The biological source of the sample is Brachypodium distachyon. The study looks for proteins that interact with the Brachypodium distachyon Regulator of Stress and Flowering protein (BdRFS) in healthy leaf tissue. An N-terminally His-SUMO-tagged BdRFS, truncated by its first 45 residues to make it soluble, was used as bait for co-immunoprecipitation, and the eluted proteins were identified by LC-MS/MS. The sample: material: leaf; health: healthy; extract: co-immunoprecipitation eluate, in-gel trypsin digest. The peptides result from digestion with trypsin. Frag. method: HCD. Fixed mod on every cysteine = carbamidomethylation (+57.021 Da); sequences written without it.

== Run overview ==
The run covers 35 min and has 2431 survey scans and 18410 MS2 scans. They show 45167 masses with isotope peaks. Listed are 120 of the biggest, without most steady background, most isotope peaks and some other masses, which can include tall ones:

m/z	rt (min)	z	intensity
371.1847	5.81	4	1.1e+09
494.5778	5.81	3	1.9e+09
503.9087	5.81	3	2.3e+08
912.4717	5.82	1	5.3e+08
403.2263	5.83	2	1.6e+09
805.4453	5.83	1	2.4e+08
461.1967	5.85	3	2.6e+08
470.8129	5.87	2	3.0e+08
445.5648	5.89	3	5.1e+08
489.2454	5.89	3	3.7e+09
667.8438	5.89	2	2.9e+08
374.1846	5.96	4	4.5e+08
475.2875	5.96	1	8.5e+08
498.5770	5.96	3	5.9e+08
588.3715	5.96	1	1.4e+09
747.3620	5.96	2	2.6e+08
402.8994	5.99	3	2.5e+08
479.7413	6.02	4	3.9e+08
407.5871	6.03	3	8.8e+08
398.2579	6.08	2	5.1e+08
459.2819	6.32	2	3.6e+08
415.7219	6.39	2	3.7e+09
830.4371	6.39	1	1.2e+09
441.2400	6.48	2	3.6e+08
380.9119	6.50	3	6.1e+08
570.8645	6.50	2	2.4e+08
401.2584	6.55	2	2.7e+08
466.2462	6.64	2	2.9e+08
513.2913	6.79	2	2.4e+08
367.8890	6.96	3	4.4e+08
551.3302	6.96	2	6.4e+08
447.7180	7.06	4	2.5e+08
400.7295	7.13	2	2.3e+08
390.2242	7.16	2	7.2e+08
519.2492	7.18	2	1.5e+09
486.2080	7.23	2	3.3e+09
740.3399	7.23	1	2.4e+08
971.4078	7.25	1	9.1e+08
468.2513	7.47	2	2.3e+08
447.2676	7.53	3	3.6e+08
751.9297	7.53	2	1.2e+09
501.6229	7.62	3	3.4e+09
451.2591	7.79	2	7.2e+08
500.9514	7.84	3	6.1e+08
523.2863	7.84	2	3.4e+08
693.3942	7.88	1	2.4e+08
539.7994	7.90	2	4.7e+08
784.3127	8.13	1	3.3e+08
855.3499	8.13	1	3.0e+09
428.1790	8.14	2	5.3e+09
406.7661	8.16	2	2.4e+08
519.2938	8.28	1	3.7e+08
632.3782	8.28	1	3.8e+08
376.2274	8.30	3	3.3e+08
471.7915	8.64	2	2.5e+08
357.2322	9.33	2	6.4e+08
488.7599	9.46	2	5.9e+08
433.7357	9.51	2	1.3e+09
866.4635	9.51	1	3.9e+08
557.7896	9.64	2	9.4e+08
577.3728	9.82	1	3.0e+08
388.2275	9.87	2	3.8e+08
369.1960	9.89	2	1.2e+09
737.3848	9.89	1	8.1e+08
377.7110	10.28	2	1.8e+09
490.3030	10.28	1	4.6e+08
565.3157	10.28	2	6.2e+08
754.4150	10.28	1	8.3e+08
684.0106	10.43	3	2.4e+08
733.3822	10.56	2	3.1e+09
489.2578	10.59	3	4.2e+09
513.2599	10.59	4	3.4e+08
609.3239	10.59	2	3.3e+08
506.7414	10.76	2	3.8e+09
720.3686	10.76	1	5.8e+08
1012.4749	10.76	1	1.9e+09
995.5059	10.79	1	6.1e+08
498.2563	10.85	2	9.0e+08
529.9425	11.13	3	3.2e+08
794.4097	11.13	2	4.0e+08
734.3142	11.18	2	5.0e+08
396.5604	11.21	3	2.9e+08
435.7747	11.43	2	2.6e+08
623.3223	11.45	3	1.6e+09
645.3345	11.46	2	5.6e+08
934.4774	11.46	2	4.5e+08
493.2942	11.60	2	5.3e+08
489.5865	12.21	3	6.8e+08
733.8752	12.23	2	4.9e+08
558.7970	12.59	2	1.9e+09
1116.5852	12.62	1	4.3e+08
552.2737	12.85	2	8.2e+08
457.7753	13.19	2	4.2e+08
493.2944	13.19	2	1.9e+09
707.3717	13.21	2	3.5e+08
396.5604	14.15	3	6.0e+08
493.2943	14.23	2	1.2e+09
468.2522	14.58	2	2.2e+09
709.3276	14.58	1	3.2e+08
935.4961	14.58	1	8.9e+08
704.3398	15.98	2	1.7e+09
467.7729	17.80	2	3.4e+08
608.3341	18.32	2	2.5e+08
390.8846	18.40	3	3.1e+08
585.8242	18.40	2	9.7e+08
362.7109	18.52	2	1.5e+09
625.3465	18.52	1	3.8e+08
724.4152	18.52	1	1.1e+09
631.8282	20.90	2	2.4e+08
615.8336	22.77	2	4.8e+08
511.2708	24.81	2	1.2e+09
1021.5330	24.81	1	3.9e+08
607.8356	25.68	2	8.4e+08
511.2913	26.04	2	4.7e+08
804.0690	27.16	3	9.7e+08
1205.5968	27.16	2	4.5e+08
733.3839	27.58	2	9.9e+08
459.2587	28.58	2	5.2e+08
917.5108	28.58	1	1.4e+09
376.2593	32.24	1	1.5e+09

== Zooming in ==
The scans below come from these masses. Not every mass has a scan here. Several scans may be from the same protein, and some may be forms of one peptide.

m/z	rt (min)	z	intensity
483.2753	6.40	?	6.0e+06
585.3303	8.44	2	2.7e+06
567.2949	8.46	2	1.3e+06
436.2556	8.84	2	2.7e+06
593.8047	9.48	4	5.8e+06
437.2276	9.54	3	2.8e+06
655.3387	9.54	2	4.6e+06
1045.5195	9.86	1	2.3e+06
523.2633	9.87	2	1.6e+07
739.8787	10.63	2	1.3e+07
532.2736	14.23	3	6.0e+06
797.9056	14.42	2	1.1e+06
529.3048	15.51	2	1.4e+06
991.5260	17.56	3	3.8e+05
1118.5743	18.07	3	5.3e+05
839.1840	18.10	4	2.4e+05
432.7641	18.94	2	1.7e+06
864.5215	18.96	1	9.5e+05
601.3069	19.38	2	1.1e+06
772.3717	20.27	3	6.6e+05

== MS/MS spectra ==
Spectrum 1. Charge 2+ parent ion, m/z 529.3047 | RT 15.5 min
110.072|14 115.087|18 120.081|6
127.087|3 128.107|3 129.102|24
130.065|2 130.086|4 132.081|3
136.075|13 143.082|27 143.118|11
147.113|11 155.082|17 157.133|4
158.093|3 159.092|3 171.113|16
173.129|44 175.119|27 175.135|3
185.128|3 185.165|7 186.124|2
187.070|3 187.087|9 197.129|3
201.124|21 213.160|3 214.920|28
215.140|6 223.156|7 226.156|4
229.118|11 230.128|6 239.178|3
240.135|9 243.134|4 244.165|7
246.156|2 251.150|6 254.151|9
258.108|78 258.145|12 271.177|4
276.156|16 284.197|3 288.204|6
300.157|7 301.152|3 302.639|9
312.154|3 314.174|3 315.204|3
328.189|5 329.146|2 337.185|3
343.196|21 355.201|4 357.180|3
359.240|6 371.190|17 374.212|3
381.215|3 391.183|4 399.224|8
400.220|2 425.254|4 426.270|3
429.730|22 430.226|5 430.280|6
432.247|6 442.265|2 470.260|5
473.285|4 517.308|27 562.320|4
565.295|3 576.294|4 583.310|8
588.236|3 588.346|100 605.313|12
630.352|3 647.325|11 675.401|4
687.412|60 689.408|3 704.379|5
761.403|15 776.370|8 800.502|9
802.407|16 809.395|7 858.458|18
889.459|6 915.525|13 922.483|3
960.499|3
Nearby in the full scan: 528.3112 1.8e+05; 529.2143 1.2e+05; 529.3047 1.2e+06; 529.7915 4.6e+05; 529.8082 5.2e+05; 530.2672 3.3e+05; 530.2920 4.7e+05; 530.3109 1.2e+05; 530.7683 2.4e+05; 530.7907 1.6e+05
Fragment assignments: a2 at 115.087 | b2 at 143.082 | y1-NH3 at 158.093 | y1 at 175.119 | VAS-H2O internal at 240.135 | b3 at 258.108 | VAS internal at 258.145 | y2-NH3 at 271.177 | LVA internal at 284.197 | y2 at 288.204 | ADL internal at 300.157 | ASAA internal at 301.152 | DLV internal at 328.189 | a4 at 343.196 | y3 at 359.240 | b4 at 371.190 | ADLV internal at 399.224 | y4 at 430.280 | a5 at 442.265 | b5 at 470.260 | y5 at 517.308 | y6 at 588.346 | y7 at 687.412 | y8 at 800.502 | y9 at 915.525
Suggested sequence: AADLVASAAIR
Confidence: near certain
Source protein: Small ribosomal subunit protein uS2c (rps2, B3TN44)
Looks chimeric with: SLPGVTIDEK, 2+, precursor 529.79. Ions: y1 at 147.113 | b2 at 201.124 | y2 at 276.156 | y3 at 391.183 | y5 at 605.313 | y6 at 704.379 | y7 at 761.403 | y8 at 858.458

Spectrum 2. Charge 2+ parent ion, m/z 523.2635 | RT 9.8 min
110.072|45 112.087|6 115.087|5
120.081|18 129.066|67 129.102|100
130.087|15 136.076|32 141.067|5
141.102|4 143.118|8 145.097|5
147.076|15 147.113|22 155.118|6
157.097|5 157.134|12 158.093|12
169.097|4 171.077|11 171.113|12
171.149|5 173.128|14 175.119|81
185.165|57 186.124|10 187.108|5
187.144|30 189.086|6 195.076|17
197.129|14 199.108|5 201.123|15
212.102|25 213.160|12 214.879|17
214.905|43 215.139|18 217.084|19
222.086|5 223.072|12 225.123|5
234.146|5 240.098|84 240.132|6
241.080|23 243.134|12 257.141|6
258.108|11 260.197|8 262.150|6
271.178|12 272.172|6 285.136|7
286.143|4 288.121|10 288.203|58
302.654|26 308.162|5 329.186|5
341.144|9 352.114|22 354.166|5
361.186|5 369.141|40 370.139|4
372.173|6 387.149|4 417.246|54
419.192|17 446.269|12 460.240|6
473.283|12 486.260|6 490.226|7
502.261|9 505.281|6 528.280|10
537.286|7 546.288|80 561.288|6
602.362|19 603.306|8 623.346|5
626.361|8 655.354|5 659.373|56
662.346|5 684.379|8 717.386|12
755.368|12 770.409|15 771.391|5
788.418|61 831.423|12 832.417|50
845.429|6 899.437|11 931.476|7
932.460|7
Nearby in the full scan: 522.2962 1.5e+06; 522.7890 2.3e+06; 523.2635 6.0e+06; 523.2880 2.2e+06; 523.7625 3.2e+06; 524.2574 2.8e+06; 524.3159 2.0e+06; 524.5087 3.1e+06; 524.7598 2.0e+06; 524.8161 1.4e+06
Fragment assignments: immonium R-NH3 at 112.087 | y1-NH3 at 158.093 | y1 at 175.119 | b2-H2O at 240.098 | b2-NH3 at 241.080 | b2 at 258.108 | y2-NH3 at 271.178 | y2 at 288.203 | b3-H2O at 369.141 | b3 at 387.149 | y3 at 417.246 | y4-H2O at 528.280 | y4 at 546.288 | y5 at 659.373 | y6-H2O at 770.409 | y6-NH3 at 771.391 | y6 at 788.418
Suggested sequence: EQELEEIR
Confidence: very likely
Source protein: Large ribosomal subunit protein uL29c (LOC100822960, I1IF27)

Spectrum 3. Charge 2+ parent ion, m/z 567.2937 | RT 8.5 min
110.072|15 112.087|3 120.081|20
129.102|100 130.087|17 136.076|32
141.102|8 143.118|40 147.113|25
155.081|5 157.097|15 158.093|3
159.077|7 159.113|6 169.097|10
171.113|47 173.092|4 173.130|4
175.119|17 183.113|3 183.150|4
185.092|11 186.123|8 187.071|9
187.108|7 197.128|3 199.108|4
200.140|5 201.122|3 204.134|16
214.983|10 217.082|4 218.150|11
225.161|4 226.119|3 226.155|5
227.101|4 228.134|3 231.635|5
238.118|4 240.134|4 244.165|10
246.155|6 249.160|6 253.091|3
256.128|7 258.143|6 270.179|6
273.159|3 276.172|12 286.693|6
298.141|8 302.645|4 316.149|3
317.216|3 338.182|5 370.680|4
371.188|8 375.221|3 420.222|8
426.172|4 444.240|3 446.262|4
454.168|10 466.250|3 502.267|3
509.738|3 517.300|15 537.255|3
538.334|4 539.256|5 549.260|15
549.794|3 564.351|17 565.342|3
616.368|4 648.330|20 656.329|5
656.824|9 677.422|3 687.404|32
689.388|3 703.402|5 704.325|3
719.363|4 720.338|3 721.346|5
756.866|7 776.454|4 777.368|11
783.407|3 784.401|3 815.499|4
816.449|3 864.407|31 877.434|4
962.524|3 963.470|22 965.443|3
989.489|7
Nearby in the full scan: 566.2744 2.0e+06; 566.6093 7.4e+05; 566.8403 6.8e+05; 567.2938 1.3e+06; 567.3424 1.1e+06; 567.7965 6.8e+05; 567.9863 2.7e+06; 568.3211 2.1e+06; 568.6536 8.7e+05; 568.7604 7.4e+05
Fragment assignments: immonium R-NH3 at 112.087 | a2 at 143.118 | y1-NH3 at 158.093 | b2 at 171.113 | y1 at 175.119 | b3 at 270.179 | VSE-H2O internal at 298.141 | VSE internal at 316.149 | y4 at 420.222 | y5 at 549.260 | y6 at 648.330 | y7 at 777.368 | y8 at 864.407 | y9 at 963.470
Suggested sequence: AVVSEVESASR
Confidence: near certain
Source protein: Translin (LOC100842255, I1I4B9)

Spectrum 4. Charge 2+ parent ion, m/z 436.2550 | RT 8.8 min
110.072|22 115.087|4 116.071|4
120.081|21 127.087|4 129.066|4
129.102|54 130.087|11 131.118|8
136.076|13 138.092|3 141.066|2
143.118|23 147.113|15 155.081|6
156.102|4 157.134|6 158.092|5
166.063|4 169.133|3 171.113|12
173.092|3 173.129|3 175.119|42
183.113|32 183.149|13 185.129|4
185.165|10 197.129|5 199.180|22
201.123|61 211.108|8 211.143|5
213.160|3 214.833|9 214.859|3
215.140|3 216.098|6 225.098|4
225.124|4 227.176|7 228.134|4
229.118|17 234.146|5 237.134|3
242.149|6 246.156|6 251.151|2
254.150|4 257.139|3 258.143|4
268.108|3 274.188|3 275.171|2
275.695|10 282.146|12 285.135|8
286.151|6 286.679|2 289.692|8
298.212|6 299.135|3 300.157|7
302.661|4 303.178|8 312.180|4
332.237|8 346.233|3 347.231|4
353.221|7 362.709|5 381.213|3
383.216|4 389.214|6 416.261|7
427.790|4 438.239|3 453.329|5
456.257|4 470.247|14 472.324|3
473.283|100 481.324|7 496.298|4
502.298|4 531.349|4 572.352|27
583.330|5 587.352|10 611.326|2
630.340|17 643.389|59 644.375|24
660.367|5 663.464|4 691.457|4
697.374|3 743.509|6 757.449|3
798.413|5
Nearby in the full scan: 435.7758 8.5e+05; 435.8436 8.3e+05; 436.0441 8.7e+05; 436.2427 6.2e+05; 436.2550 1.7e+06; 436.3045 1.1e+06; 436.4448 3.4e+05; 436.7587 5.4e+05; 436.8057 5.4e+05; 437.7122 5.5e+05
Fragment assignments: y1-NH3 at 158.092 | y1 at 175.119 | a2 at 201.123 | b2-H2O at 211.108 | AVG internal at 228.134 | b2 at 229.118 | b3-H2O at 282.146 | y2-NH3 at 286.151 | y5++ at 286.679 | b3 at 300.157 | y2 at 303.178 | b4-H2O at 381.213 | y3 at 416.261 | b5-H2O at 438.239 | y4-NH3 at 456.257 | y4 at 473.283 | y5 at 572.352 | y6 at 643.389
Suggested sequence: EVAVGLQR
Confidence: near certain
Source protein: Glycosyltransferase (LOC100838533, I1GTF7)

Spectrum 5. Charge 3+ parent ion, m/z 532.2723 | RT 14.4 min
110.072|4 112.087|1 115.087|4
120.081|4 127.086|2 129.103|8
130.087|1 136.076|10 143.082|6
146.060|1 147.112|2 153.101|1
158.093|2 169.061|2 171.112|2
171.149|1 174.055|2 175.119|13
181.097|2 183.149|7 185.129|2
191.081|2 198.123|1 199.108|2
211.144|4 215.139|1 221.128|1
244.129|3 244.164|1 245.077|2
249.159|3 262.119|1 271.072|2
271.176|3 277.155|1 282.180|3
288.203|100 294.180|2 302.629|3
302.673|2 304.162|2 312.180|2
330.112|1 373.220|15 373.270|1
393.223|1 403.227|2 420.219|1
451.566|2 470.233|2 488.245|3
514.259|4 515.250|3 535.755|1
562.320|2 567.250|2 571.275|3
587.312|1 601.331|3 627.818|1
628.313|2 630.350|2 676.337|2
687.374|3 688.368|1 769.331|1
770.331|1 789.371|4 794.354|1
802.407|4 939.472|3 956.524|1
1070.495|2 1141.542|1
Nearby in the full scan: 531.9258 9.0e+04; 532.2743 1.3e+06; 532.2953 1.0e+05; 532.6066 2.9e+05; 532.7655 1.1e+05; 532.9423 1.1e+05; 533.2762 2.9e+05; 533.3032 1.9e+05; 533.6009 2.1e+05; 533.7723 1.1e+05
Fragment assignments: immonium H at 110.072 | immonium R-NH3 at 112.087 | a2 at 115.087 | b2 at 143.082 | y1-NH3 at 158.093 | y1 at 175.119 | b3 at 244.129 | PLA internal at 282.180 | y3 at 373.220 | y9++ at 470.233 | y4 at 488.245 | y10++ at 535.755 | y11++ at 571.275 | y5 at 601.331 | y12++ at 627.818 | y13++ at 676.337 | y9 at 939.472 | y10 at 1070.495 | y11 at 1141.542
Suggested sequence: AATPLAMGSGHIDPTR
Confidence: near certain
Source protein: Subtilisin-like protease (LOC100823367, A0A2K2DA75)

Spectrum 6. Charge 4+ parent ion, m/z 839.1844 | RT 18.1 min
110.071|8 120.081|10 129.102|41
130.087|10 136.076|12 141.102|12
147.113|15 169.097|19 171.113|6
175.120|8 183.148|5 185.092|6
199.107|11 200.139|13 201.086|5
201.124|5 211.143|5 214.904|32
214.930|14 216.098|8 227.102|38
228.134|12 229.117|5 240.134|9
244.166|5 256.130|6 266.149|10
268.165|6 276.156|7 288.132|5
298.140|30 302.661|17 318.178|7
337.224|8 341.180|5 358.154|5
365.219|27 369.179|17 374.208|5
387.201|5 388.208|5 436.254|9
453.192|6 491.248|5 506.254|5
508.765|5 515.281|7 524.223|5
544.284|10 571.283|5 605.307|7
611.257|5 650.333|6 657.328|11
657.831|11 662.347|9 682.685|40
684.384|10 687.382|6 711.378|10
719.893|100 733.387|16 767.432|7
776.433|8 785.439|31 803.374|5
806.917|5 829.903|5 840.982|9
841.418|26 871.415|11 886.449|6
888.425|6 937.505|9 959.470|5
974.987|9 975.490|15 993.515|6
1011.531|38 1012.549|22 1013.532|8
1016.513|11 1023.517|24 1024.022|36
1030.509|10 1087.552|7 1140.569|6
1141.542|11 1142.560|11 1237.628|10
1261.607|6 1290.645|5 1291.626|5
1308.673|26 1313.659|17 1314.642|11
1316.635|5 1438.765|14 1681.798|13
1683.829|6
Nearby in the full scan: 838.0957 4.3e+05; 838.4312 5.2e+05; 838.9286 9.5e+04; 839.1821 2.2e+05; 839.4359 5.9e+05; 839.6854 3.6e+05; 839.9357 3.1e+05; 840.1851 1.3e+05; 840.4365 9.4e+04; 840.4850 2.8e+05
Fragment assignments: y1-H2O at 129.102 | y1-NH3 at 130.087 | y1 at 147.113 | b2-NH3 at 211.143 | PAA internal at 240.134 | APP internal at 266.149 | PAV internal at 268.165 | y2 at 276.156 | PEA internal at 298.140 | PPAV internal at 365.219 | PAAE internal at 369.179 | PAVPA internal at 436.254 | y4 at 506.254 | y9++ at 508.765 | y10++ at 544.284 | y5 at 605.307 | y19+++ at 650.333 | y12++ at 657.328 | y12++ 13C at 657.831 | y20+++ at 682.685 | b6 at 684.384 | b7-H2O at 767.432 | b7 at 785.439 | y16++ at 841.418 | y19++ at 974.987 | y19++ 13C at 975.490 | b9-H2O at 993.515 | b9 at 1011.531 | y9 at 1016.513 | y20++ at 1023.517 | y20++ 13C at 1024.022 | y10 at 1087.552 | b11 at 1237.628 | b12-H2O at 1290.645 | b12-NH3 at 1291.626 | b12 at 1308.673 | y12 at 1313.659 | y16 at 1681.798
Suggested sequence: KVEVEVTPEPEAPPAVPAAEPEAPAKDVTEEK
Confidence: very likely
Source protein: Remorin C-terminal domain-containing protein (LOC100841796, I1J014)

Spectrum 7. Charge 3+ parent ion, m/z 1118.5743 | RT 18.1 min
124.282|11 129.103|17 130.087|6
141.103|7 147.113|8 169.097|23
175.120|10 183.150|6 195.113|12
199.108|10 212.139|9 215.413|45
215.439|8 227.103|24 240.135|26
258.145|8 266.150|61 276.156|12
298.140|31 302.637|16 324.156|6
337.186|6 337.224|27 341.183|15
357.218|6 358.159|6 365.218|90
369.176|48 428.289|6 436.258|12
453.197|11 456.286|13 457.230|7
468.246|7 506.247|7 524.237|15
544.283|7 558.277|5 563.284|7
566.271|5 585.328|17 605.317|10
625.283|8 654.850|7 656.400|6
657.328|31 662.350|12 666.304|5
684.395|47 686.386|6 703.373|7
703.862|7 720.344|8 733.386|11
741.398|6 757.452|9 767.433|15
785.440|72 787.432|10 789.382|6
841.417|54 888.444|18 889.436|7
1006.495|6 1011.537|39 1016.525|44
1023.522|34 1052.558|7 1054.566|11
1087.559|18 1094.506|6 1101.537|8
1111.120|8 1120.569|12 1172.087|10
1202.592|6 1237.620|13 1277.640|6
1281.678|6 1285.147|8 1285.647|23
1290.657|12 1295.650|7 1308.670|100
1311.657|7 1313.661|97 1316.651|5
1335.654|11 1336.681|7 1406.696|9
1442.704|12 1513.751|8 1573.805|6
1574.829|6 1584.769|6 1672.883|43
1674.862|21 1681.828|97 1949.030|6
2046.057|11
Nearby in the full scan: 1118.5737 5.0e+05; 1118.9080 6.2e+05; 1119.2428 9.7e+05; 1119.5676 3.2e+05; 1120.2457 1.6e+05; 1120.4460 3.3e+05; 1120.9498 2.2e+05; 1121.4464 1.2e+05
Same neutral mass as scan 6, at another charge and at about the same time. Recurring here: scan 6's y9, y10, y10++, y12, y12++, y16, y16++ and y20++.
Fragment assignments: y1-H2O at 129.103 | y1-NH3 at 130.087 | AP-CO internal at 141.103 | y1 at 147.113 | AP internal at 169.097 | PP internal at 195.113 | TP internal at 199.108 | PE internal at 227.103 | PAA internal at 240.135 | y2-H2O at 258.145 | APP internal at 266.150 | y2 at 276.156 | PEA internal at 298.140 | PEP internal at 324.156 | APPA internal at 337.186 | b3 at 357.218 | EVE internal at 358.159 | PPAV internal at 365.218 | PAAE internal at 369.176 | a4 at 428.289 | PAVPA internal at 436.258 | PEPE internal at 453.197 | b4 at 456.286 | VEVE internal at 457.230 | y4 at 506.247 | PEPEA internal at 524.237 | y10++ at 544.283 | PEAPPA internal at 563.284 | b5 at 585.328 | y5 at 605.317 | b12++ at 654.850 | a6 at 656.400 | y12++ at 657.328 | b6 at 684.395 | b13++ at 703.373 | y6 at 720.344 | a7 at 757.452 | b7-H2O at 767.433 | b7 at 785.440 | y16++ at 841.417 | b9 at 1011.537 | y9 at 1016.525 | y20++ at 1023.522 | y10 at 1087.559 | y23++ at 1172.087 | b11 at 1237.620 | y25++ at 1285.147 | y25++ 13C at 1285.647 | b12-H2O at 1290.657 | y12-H2O at 1295.650 | b12 at 1308.670 | y12 at 1313.661 | y26++ at 1335.654 | y13 at 1442.704 | y14 at 1513.751 | b15 at 1573.805 | y15 at 1584.769 | b16 at 1672.883 | y16 at 1681.828 | y20 at 2046.057
Suggested sequence: KVEVEVTPEPEAPPAVPAAEPEAPAKDVTEEK
Confidence: near certain
Source protein: Remorin C-terminal domain-containing protein (LOC100841796, I1J014)

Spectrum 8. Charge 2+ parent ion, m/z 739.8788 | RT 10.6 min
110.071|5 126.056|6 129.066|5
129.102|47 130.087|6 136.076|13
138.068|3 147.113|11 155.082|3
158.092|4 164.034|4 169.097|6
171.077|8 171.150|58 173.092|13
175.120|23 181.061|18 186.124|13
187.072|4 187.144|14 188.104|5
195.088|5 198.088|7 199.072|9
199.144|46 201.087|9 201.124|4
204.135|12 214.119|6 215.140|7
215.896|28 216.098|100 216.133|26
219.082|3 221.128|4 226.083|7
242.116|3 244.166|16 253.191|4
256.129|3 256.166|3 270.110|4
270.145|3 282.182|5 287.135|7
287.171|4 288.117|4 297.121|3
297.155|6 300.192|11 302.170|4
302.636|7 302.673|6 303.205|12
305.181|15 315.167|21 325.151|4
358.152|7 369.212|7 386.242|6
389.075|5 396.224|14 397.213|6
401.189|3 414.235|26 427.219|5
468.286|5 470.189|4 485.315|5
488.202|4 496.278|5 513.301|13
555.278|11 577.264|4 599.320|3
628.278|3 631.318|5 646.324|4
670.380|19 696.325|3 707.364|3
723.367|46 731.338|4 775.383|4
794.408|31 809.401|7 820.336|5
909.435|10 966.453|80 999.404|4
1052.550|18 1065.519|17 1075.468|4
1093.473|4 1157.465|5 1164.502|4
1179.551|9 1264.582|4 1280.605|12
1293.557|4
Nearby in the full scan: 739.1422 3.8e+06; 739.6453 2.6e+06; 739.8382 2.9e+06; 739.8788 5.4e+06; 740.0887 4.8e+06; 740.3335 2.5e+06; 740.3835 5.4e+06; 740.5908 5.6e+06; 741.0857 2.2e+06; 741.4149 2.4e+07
Fragment assignments: y1-H2O at 129.102 | y1-NH3 at 130.087 | immonium Y at 136.076 | y1 at 147.113 | AP internal at 169.097 | a2 at 171.150 | NV-CO internal at 186.124 | DA internal at 187.072 | TN-CO internal at 188.104 | TN-H2O internal at 198.088 | b2 at 199.144 | y2-NH3 at 201.124 | NV internal at 214.119 | TN internal at 216.098 | PAS internal at 256.129 | b3-H2O at 282.182 | y3-H2O at 287.171 | VTN-H2O internal at 297.155 | b3 at 300.192 | y3 at 305.181 | VTN internal at 315.167 | a4 at 386.242 | b4-H2O at 396.224 | b4-NH3 at 397.213 | b4 at 414.235 | b5-NH3 at 496.278 | b5 at 513.301 | y5 at 555.278 | PASYSA internal at 577.264 | y7 at 723.367 | y8 at 794.408 | y9 at 909.435 | y10 at 966.453 | y11 at 1065.519 | y12 at 1179.551 | y13 at 1280.605
Suggested sequence: VVTNVGDAPASYSAK
Confidence: near certain
Source protein: Subtilisin-like protease (LOC100823367, A0A2K2DA75)

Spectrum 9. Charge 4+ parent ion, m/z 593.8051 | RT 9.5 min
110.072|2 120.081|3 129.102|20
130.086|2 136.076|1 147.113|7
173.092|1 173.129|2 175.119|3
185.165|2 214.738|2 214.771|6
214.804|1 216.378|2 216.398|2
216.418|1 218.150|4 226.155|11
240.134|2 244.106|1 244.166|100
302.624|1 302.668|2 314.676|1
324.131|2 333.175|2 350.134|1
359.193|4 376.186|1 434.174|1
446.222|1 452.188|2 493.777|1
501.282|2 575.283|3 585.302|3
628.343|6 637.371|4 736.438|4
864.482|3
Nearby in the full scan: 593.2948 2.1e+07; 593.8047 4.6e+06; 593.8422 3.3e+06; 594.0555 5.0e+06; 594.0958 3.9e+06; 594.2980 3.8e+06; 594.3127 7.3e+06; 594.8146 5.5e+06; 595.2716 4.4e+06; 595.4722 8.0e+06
Fragment assignments: none
Suggested sequence: none found

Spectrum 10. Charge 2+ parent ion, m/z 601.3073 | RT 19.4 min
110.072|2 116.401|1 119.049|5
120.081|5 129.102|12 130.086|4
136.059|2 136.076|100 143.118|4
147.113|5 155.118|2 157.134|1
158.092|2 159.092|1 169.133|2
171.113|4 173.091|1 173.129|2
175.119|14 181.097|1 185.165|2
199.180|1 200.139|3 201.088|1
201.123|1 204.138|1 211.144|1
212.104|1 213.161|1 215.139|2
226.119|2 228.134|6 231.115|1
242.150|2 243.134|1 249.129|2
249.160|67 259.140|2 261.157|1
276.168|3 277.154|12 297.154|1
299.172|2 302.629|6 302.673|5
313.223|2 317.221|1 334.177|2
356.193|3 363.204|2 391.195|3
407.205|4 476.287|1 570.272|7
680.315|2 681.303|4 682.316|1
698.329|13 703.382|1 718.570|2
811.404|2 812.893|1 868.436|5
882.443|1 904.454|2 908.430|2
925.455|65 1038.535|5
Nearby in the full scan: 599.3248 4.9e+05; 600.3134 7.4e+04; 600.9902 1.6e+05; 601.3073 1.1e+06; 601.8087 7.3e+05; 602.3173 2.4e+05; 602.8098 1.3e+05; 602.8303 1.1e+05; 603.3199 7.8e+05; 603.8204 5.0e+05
Fragment assignments: immonium Y at 136.076 | LG-CO internal at 143.118 | y1-NH3 at 158.092 | LG internal at 171.113 | y1 at 175.119 | LGG internal at 228.134 | IQ internal at 242.150 | a2 at 249.160 | b2-H2O at 259.140 | y2 at 276.168 | b2 at 277.154 | GIQ internal at 299.172 | b3 at 334.177 | GGIQ internal at 356.193 | a4 at 363.204 | b4 at 391.195 | y3 at 407.205 | y4 at 570.272 | y5-H2O at 680.315 | y5-NH3 at 681.303 | y5 at 698.329 | y6 at 811.404 | y7 at 868.436 | b8-H2O at 908.430 | y8 at 925.455 | y9 at 1038.535
Suggested sequence: YLGGIQYMTR
Confidence: near certain
Source protein: Small ribosomal subunit protein uS2c (rps2, B3TN44)

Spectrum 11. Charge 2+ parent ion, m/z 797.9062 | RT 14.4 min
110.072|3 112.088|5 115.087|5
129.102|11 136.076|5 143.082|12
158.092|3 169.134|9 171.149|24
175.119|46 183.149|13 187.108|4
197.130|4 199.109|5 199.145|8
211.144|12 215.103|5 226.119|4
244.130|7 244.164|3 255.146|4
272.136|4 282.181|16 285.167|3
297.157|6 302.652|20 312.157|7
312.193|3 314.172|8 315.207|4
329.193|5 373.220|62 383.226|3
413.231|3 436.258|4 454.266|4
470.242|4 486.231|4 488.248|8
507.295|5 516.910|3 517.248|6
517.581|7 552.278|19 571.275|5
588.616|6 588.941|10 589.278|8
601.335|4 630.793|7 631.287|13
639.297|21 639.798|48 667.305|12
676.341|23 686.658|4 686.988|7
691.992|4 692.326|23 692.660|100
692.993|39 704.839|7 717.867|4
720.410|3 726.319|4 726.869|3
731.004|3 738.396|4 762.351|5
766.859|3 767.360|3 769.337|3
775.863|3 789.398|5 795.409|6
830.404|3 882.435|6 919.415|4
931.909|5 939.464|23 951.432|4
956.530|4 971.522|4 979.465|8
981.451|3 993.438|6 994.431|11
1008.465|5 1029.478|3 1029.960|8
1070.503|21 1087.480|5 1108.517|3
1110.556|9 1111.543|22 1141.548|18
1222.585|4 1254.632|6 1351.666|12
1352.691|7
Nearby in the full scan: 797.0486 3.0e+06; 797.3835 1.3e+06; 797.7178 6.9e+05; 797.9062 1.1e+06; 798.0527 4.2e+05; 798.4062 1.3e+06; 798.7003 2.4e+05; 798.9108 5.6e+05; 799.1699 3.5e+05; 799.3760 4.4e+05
The same neutral mass as scan 5, at another charge and at about the same time. Shared peaks include that scan's y4, y5, y9, y9++, y10, y11, y11++ and y13++.
Fragment assignments: immonium H at 110.072 | immonium R-NH3 at 112.088 | a2 at 115.087 | b2 at 143.082 | y1-NH3 at 158.092 | y1 at 175.119 | b3-H2O at 226.119 | b3 at 244.130 | PLA internal at 282.181 | TPL internal at 312.193 | y3 at 373.220 | ATPL internal at 383.226 | b5-H2O at 436.258 | b5 at 454.266 | y9++ at 470.242 | y4 at 488.248 | b6-H2O at 507.295 | y11++ at 571.275 | y5 at 601.335 | y13++ at 676.341 | y14-H2O++ at 717.867 | y14++ at 726.869 | y6 at 738.396 | precursor-NH3++ at 789.398 | y7 at 795.409 | y8 at 882.435 | y9 at 939.464 | y10 at 1070.503 | y11 at 1141.548 | b13 at 1222.585 | y12 at 1254.632 | y13 at 1351.666
Suggested sequence: AATPLAMGSGHIDPTR
Confidence: near certain
Source protein: Subtilisin-like protease (LOC100823367, A0A2K2DA75)

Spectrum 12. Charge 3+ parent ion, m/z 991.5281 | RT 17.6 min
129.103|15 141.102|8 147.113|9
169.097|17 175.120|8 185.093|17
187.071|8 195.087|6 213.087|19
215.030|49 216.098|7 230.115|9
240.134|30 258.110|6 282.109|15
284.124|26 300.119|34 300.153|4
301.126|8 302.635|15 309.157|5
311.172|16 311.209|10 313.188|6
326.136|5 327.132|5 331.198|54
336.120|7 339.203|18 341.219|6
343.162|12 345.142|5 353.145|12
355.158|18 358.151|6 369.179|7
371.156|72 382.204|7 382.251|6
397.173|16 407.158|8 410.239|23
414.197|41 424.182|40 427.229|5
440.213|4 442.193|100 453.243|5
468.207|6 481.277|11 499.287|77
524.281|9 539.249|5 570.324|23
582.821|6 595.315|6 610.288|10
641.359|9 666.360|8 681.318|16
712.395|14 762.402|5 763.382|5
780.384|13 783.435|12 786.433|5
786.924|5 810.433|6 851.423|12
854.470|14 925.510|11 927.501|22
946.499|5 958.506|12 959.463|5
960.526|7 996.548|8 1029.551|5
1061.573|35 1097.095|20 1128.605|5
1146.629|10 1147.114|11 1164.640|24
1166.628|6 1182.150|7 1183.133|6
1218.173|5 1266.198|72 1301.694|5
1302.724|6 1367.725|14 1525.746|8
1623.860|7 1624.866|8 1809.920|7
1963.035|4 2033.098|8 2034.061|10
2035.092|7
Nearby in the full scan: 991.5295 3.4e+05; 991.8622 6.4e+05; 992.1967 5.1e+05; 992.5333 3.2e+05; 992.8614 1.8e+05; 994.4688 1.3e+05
Fragment assignments: y1-H2O at 129.103 | AP-CO internal at 141.102 | y1 at 147.113 | AP internal at 169.097 | b2 at 185.093 | DA internal at 187.071 | PD internal at 213.087 | AAP internal at 240.134 | DAA internal at 258.110 | b3-H2O at 282.109 | PDA internal at 284.124 | b3 at 300.119 | AAPA internal at 311.172 | y3-H2O at 313.188 | y3 at 331.198 | PAAV internal at 339.203 | a4 at 343.162 | b4-H2O at 353.145 | PDAA internal at 355.158 | b4 at 371.156 | PAAVA internal at 410.239 | a5 at 414.197 | b5-H2O at 424.182 | b5 at 442.193 | PAAAAA internal at 453.243 | y5-H2O at 481.277 | y5 at 499.287 | b6 at 539.249 | y6 at 570.324 | y14++ at 582.821 | b7 at 610.288 | y7 at 641.359 | b8 at 681.318 | y8 at 712.395 | b9 at 780.384 | y9 at 783.435 | y19++ at 786.433 | b10 at 851.423 | y10 at 854.470 | y11 at 925.510 | y12 at 996.548 | y24++ at 1061.573 | y25++ at 1097.095 | y26++ at 1146.629 | y14 at 1164.640 | y27++ at 1182.150 | y29++ at 1266.198 | y30++ at 1301.694
Suggested sequence: SPDAAPAAVAPPAREPPAAAPAAAAAAAAPAPSK
Confidence: near certain
Source protein: Eukaryotic translation initiation factor 3 subunit A (LOC100837986, I1HBH6)

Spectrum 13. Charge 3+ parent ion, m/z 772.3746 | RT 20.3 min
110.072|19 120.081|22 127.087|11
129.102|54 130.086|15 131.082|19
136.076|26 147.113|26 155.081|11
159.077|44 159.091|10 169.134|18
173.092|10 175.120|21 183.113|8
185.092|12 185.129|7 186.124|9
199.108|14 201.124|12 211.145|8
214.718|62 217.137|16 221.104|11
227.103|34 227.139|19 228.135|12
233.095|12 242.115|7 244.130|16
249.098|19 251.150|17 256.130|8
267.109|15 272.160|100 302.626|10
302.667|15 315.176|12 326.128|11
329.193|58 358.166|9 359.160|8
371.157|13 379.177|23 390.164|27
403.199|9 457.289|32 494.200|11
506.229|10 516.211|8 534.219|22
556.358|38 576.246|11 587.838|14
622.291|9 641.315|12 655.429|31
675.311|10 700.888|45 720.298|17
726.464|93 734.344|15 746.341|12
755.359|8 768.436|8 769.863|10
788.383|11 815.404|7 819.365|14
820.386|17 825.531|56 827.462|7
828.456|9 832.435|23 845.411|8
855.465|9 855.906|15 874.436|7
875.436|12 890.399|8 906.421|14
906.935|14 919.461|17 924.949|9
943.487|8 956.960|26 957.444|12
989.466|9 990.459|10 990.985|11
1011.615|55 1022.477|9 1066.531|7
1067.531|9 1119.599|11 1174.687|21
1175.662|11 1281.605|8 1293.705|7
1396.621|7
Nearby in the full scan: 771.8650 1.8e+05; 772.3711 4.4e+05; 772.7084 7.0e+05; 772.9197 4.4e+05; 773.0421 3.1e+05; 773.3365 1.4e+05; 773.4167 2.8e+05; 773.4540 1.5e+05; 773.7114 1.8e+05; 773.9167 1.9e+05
Fragment assignments: immonium F at 120.081 | a2 at 131.082 | b2 at 159.077 | y1 at 175.120 | ATA internal at 244.130 | b3 at 272.160 | y3-CH4SO at 315.176 | y3 at 379.177 | b4 at 403.199 | y4 at 494.200 | y5 at 622.291 | y11++ at 641.315 | y13++ at 734.344 | y7-CH4SO at 768.436 | y14++ at 769.863 | y15-CH4SO++ at 788.383 | y7-NH3 at 815.404 | y15++ at 820.386 | y7 at 832.435 | y8-CH4SO at 855.465 | y16++ at 855.906 | y17-CH4SO++ at 874.436 | y17++ at 906.421 | b10 at 919.461 | y18-CH4SO++ at 924.949 | y18++ at 956.960 | y19++ at 1022.477 | y9 at 1066.531 | y9 13C at 1067.531 | y11 at 1281.605 | b14 at 1396.621
Suggested sequence: SALMTTATAADNTFSPIKDM(ox)GR
Confidence: near certain
Source protein: Subtilisin-like protease (LOC100823367, A0A2K2DA75)

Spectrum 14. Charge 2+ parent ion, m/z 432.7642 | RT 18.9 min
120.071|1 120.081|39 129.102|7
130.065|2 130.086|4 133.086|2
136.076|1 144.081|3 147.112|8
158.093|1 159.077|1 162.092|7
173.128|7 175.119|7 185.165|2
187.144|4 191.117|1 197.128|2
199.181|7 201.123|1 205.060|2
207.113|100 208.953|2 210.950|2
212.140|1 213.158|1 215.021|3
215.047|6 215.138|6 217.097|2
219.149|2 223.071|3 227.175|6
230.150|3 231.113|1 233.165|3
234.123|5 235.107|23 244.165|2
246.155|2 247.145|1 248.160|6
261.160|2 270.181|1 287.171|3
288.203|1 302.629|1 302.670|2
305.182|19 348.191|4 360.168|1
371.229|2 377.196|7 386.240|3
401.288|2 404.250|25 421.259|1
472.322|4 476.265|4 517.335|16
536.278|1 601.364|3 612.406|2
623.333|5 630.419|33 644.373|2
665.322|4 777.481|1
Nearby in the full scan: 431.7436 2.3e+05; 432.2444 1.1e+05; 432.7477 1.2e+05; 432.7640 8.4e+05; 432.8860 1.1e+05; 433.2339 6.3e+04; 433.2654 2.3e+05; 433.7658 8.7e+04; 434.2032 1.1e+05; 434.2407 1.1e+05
Fragment assignments: immonium F at 120.081 | y1-H2O at 129.102 | y1-NH3 at 130.086 | y1 at 147.112 | GT internal at 159.077 | IV-CO internal at 185.165 | LI-CO internal at 199.181 | a2 at 207.113 | IV internal at 213.158 | b2-H2O at 217.097 | LI internal at 227.175 | y2-H2O at 230.150 | FL-CO internal at 233.165 | b2 at 235.107 | y2 at 248.160 | FL internal at 261.160 | IVG internal at 270.181 | y3-H2O at 287.171 | y3 at 305.182 | b3 at 348.191 | IVGT internal at 371.229 | y4-H2O at 386.240 | y4 at 404.250 | y5 at 517.335 | y6-H2O at 612.406 | y6 at 630.419 | y7 at 777.481
Suggested sequence: SFLIVGTK
Confidence: near certain
Source protein: Small ribosomal subunit protein uS2c (rps2, B3TN44)

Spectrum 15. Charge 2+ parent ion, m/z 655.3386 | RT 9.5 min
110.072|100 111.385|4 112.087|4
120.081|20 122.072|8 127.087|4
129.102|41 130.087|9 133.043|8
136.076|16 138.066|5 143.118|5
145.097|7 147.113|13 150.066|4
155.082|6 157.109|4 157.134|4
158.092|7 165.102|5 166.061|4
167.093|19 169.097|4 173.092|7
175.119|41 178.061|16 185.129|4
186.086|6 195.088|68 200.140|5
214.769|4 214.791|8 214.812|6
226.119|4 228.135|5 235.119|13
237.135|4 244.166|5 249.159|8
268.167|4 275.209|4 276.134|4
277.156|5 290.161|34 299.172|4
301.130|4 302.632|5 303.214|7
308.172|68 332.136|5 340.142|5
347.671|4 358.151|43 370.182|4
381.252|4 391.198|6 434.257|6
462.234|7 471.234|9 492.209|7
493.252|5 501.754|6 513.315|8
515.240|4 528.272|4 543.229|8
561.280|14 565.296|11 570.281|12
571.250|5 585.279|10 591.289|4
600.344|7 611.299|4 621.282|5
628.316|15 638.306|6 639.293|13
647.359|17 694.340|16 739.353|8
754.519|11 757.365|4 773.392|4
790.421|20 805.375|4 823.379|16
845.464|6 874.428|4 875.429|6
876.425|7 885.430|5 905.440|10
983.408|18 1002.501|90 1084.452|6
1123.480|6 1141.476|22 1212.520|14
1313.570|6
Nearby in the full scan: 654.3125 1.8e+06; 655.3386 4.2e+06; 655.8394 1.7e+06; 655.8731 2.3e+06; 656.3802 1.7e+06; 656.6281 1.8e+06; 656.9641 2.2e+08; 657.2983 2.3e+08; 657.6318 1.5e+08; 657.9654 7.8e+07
Fragment assignments: immonium H at 110.072 | immonium R-NH3 at 112.087 | a2 at 143.118 | y1-H2O at 157.109 | y1-NH3 at 158.092 | y1 at 175.119 | b3-H2O at 290.161 | b3 at 308.172 | y9++ at 501.754 | y5 at 513.315 | y10-H2O++ at 561.280 | y10++ at 570.281 | y6 at 600.344 | y11-NH3++ at 611.299 | y7-NH3 at 773.392 | y7 at 790.421 | y8 at 905.440 | y9 at 1002.501
Suggested sequence: AVHPDW(kyn)SPAAVR
Confidence: very likely
Source protein: Subtilisin-like protease (LOC100823367, A0A2K2DA75)

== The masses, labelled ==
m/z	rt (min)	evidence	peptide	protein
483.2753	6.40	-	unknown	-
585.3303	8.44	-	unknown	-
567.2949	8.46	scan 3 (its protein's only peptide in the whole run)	AVVSEVESASR	Translin (I1I4B9) (rests on one peptide)
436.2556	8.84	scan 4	EVAVGLQR	Glycosyltransferase (I1GTF7)
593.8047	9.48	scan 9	unknown	-
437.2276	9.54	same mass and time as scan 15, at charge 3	AVHPDW(kyn)SPAAVR	Subtilisin-like protease (A0A2K2DA75)
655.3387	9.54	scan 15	AVHPDW(kyn)SPAAVR	Subtilisin-like protease (A0A2K2DA75)
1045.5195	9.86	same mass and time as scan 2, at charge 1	EQELEEIR	Large ribosomal subunit protein uL29c (I1IF27)
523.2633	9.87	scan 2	EQELEEIR	Large ribosomal subunit protein uL29c (I1IF27)
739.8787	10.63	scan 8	VVTNVGDAPASYSAK	Subtilisin-like protease (A0A2K2DA75)
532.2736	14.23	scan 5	AATPLAMGSGHIDPTR	Subtilisin-like protease (A0A2K2DA75)
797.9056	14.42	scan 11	AATPLAMGSGHIDPTR	Subtilisin-like protease (A0A2K2DA75)
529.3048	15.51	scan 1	AADLVASAAIR	rps2
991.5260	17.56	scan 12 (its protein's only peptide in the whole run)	SPDAAPAAVAPPAREPPAAAPAAAAAAAAPAPSK	Eukaryotic translation initiation factor 3 subunit A (I1HBH6) (rests on one peptide)
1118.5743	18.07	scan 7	KVEVEVTPEPEAPPAVPAAEPEAPAKDVTEEK	Remorin C-terminal domain-containing protein (I1J014)
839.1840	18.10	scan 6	KVEVEVTPEPEAPPAVPAAEPEAPAKDVTEEK	Remorin C-terminal domain-containing protein (I1J014)
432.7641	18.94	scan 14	SFLIVGTK	rps2
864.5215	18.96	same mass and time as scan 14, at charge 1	SFLIVGTK	rps2
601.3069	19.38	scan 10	YLGGIQYMTR	rps2
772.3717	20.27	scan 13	SALMTTATAADNTFSPIKDM(ox)GR	Subtilisin-like protease (A0A2K2DA75)

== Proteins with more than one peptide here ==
- Scans 1, 10 and 14: 3 peptides of Small ribosomal subunit protein uS2c (rps2, B3TN44). These scans cover residues 70-77, 80-90 and 151-160 of its 236 residues.
- Scans 5, 8, 11, 13 and 15: 4 peptides of Subtilisin-like protease (LOC100823367, A0A2K2DA75). These scans cover residues 571-604, 608-623 and 695-709 of its 779 residues.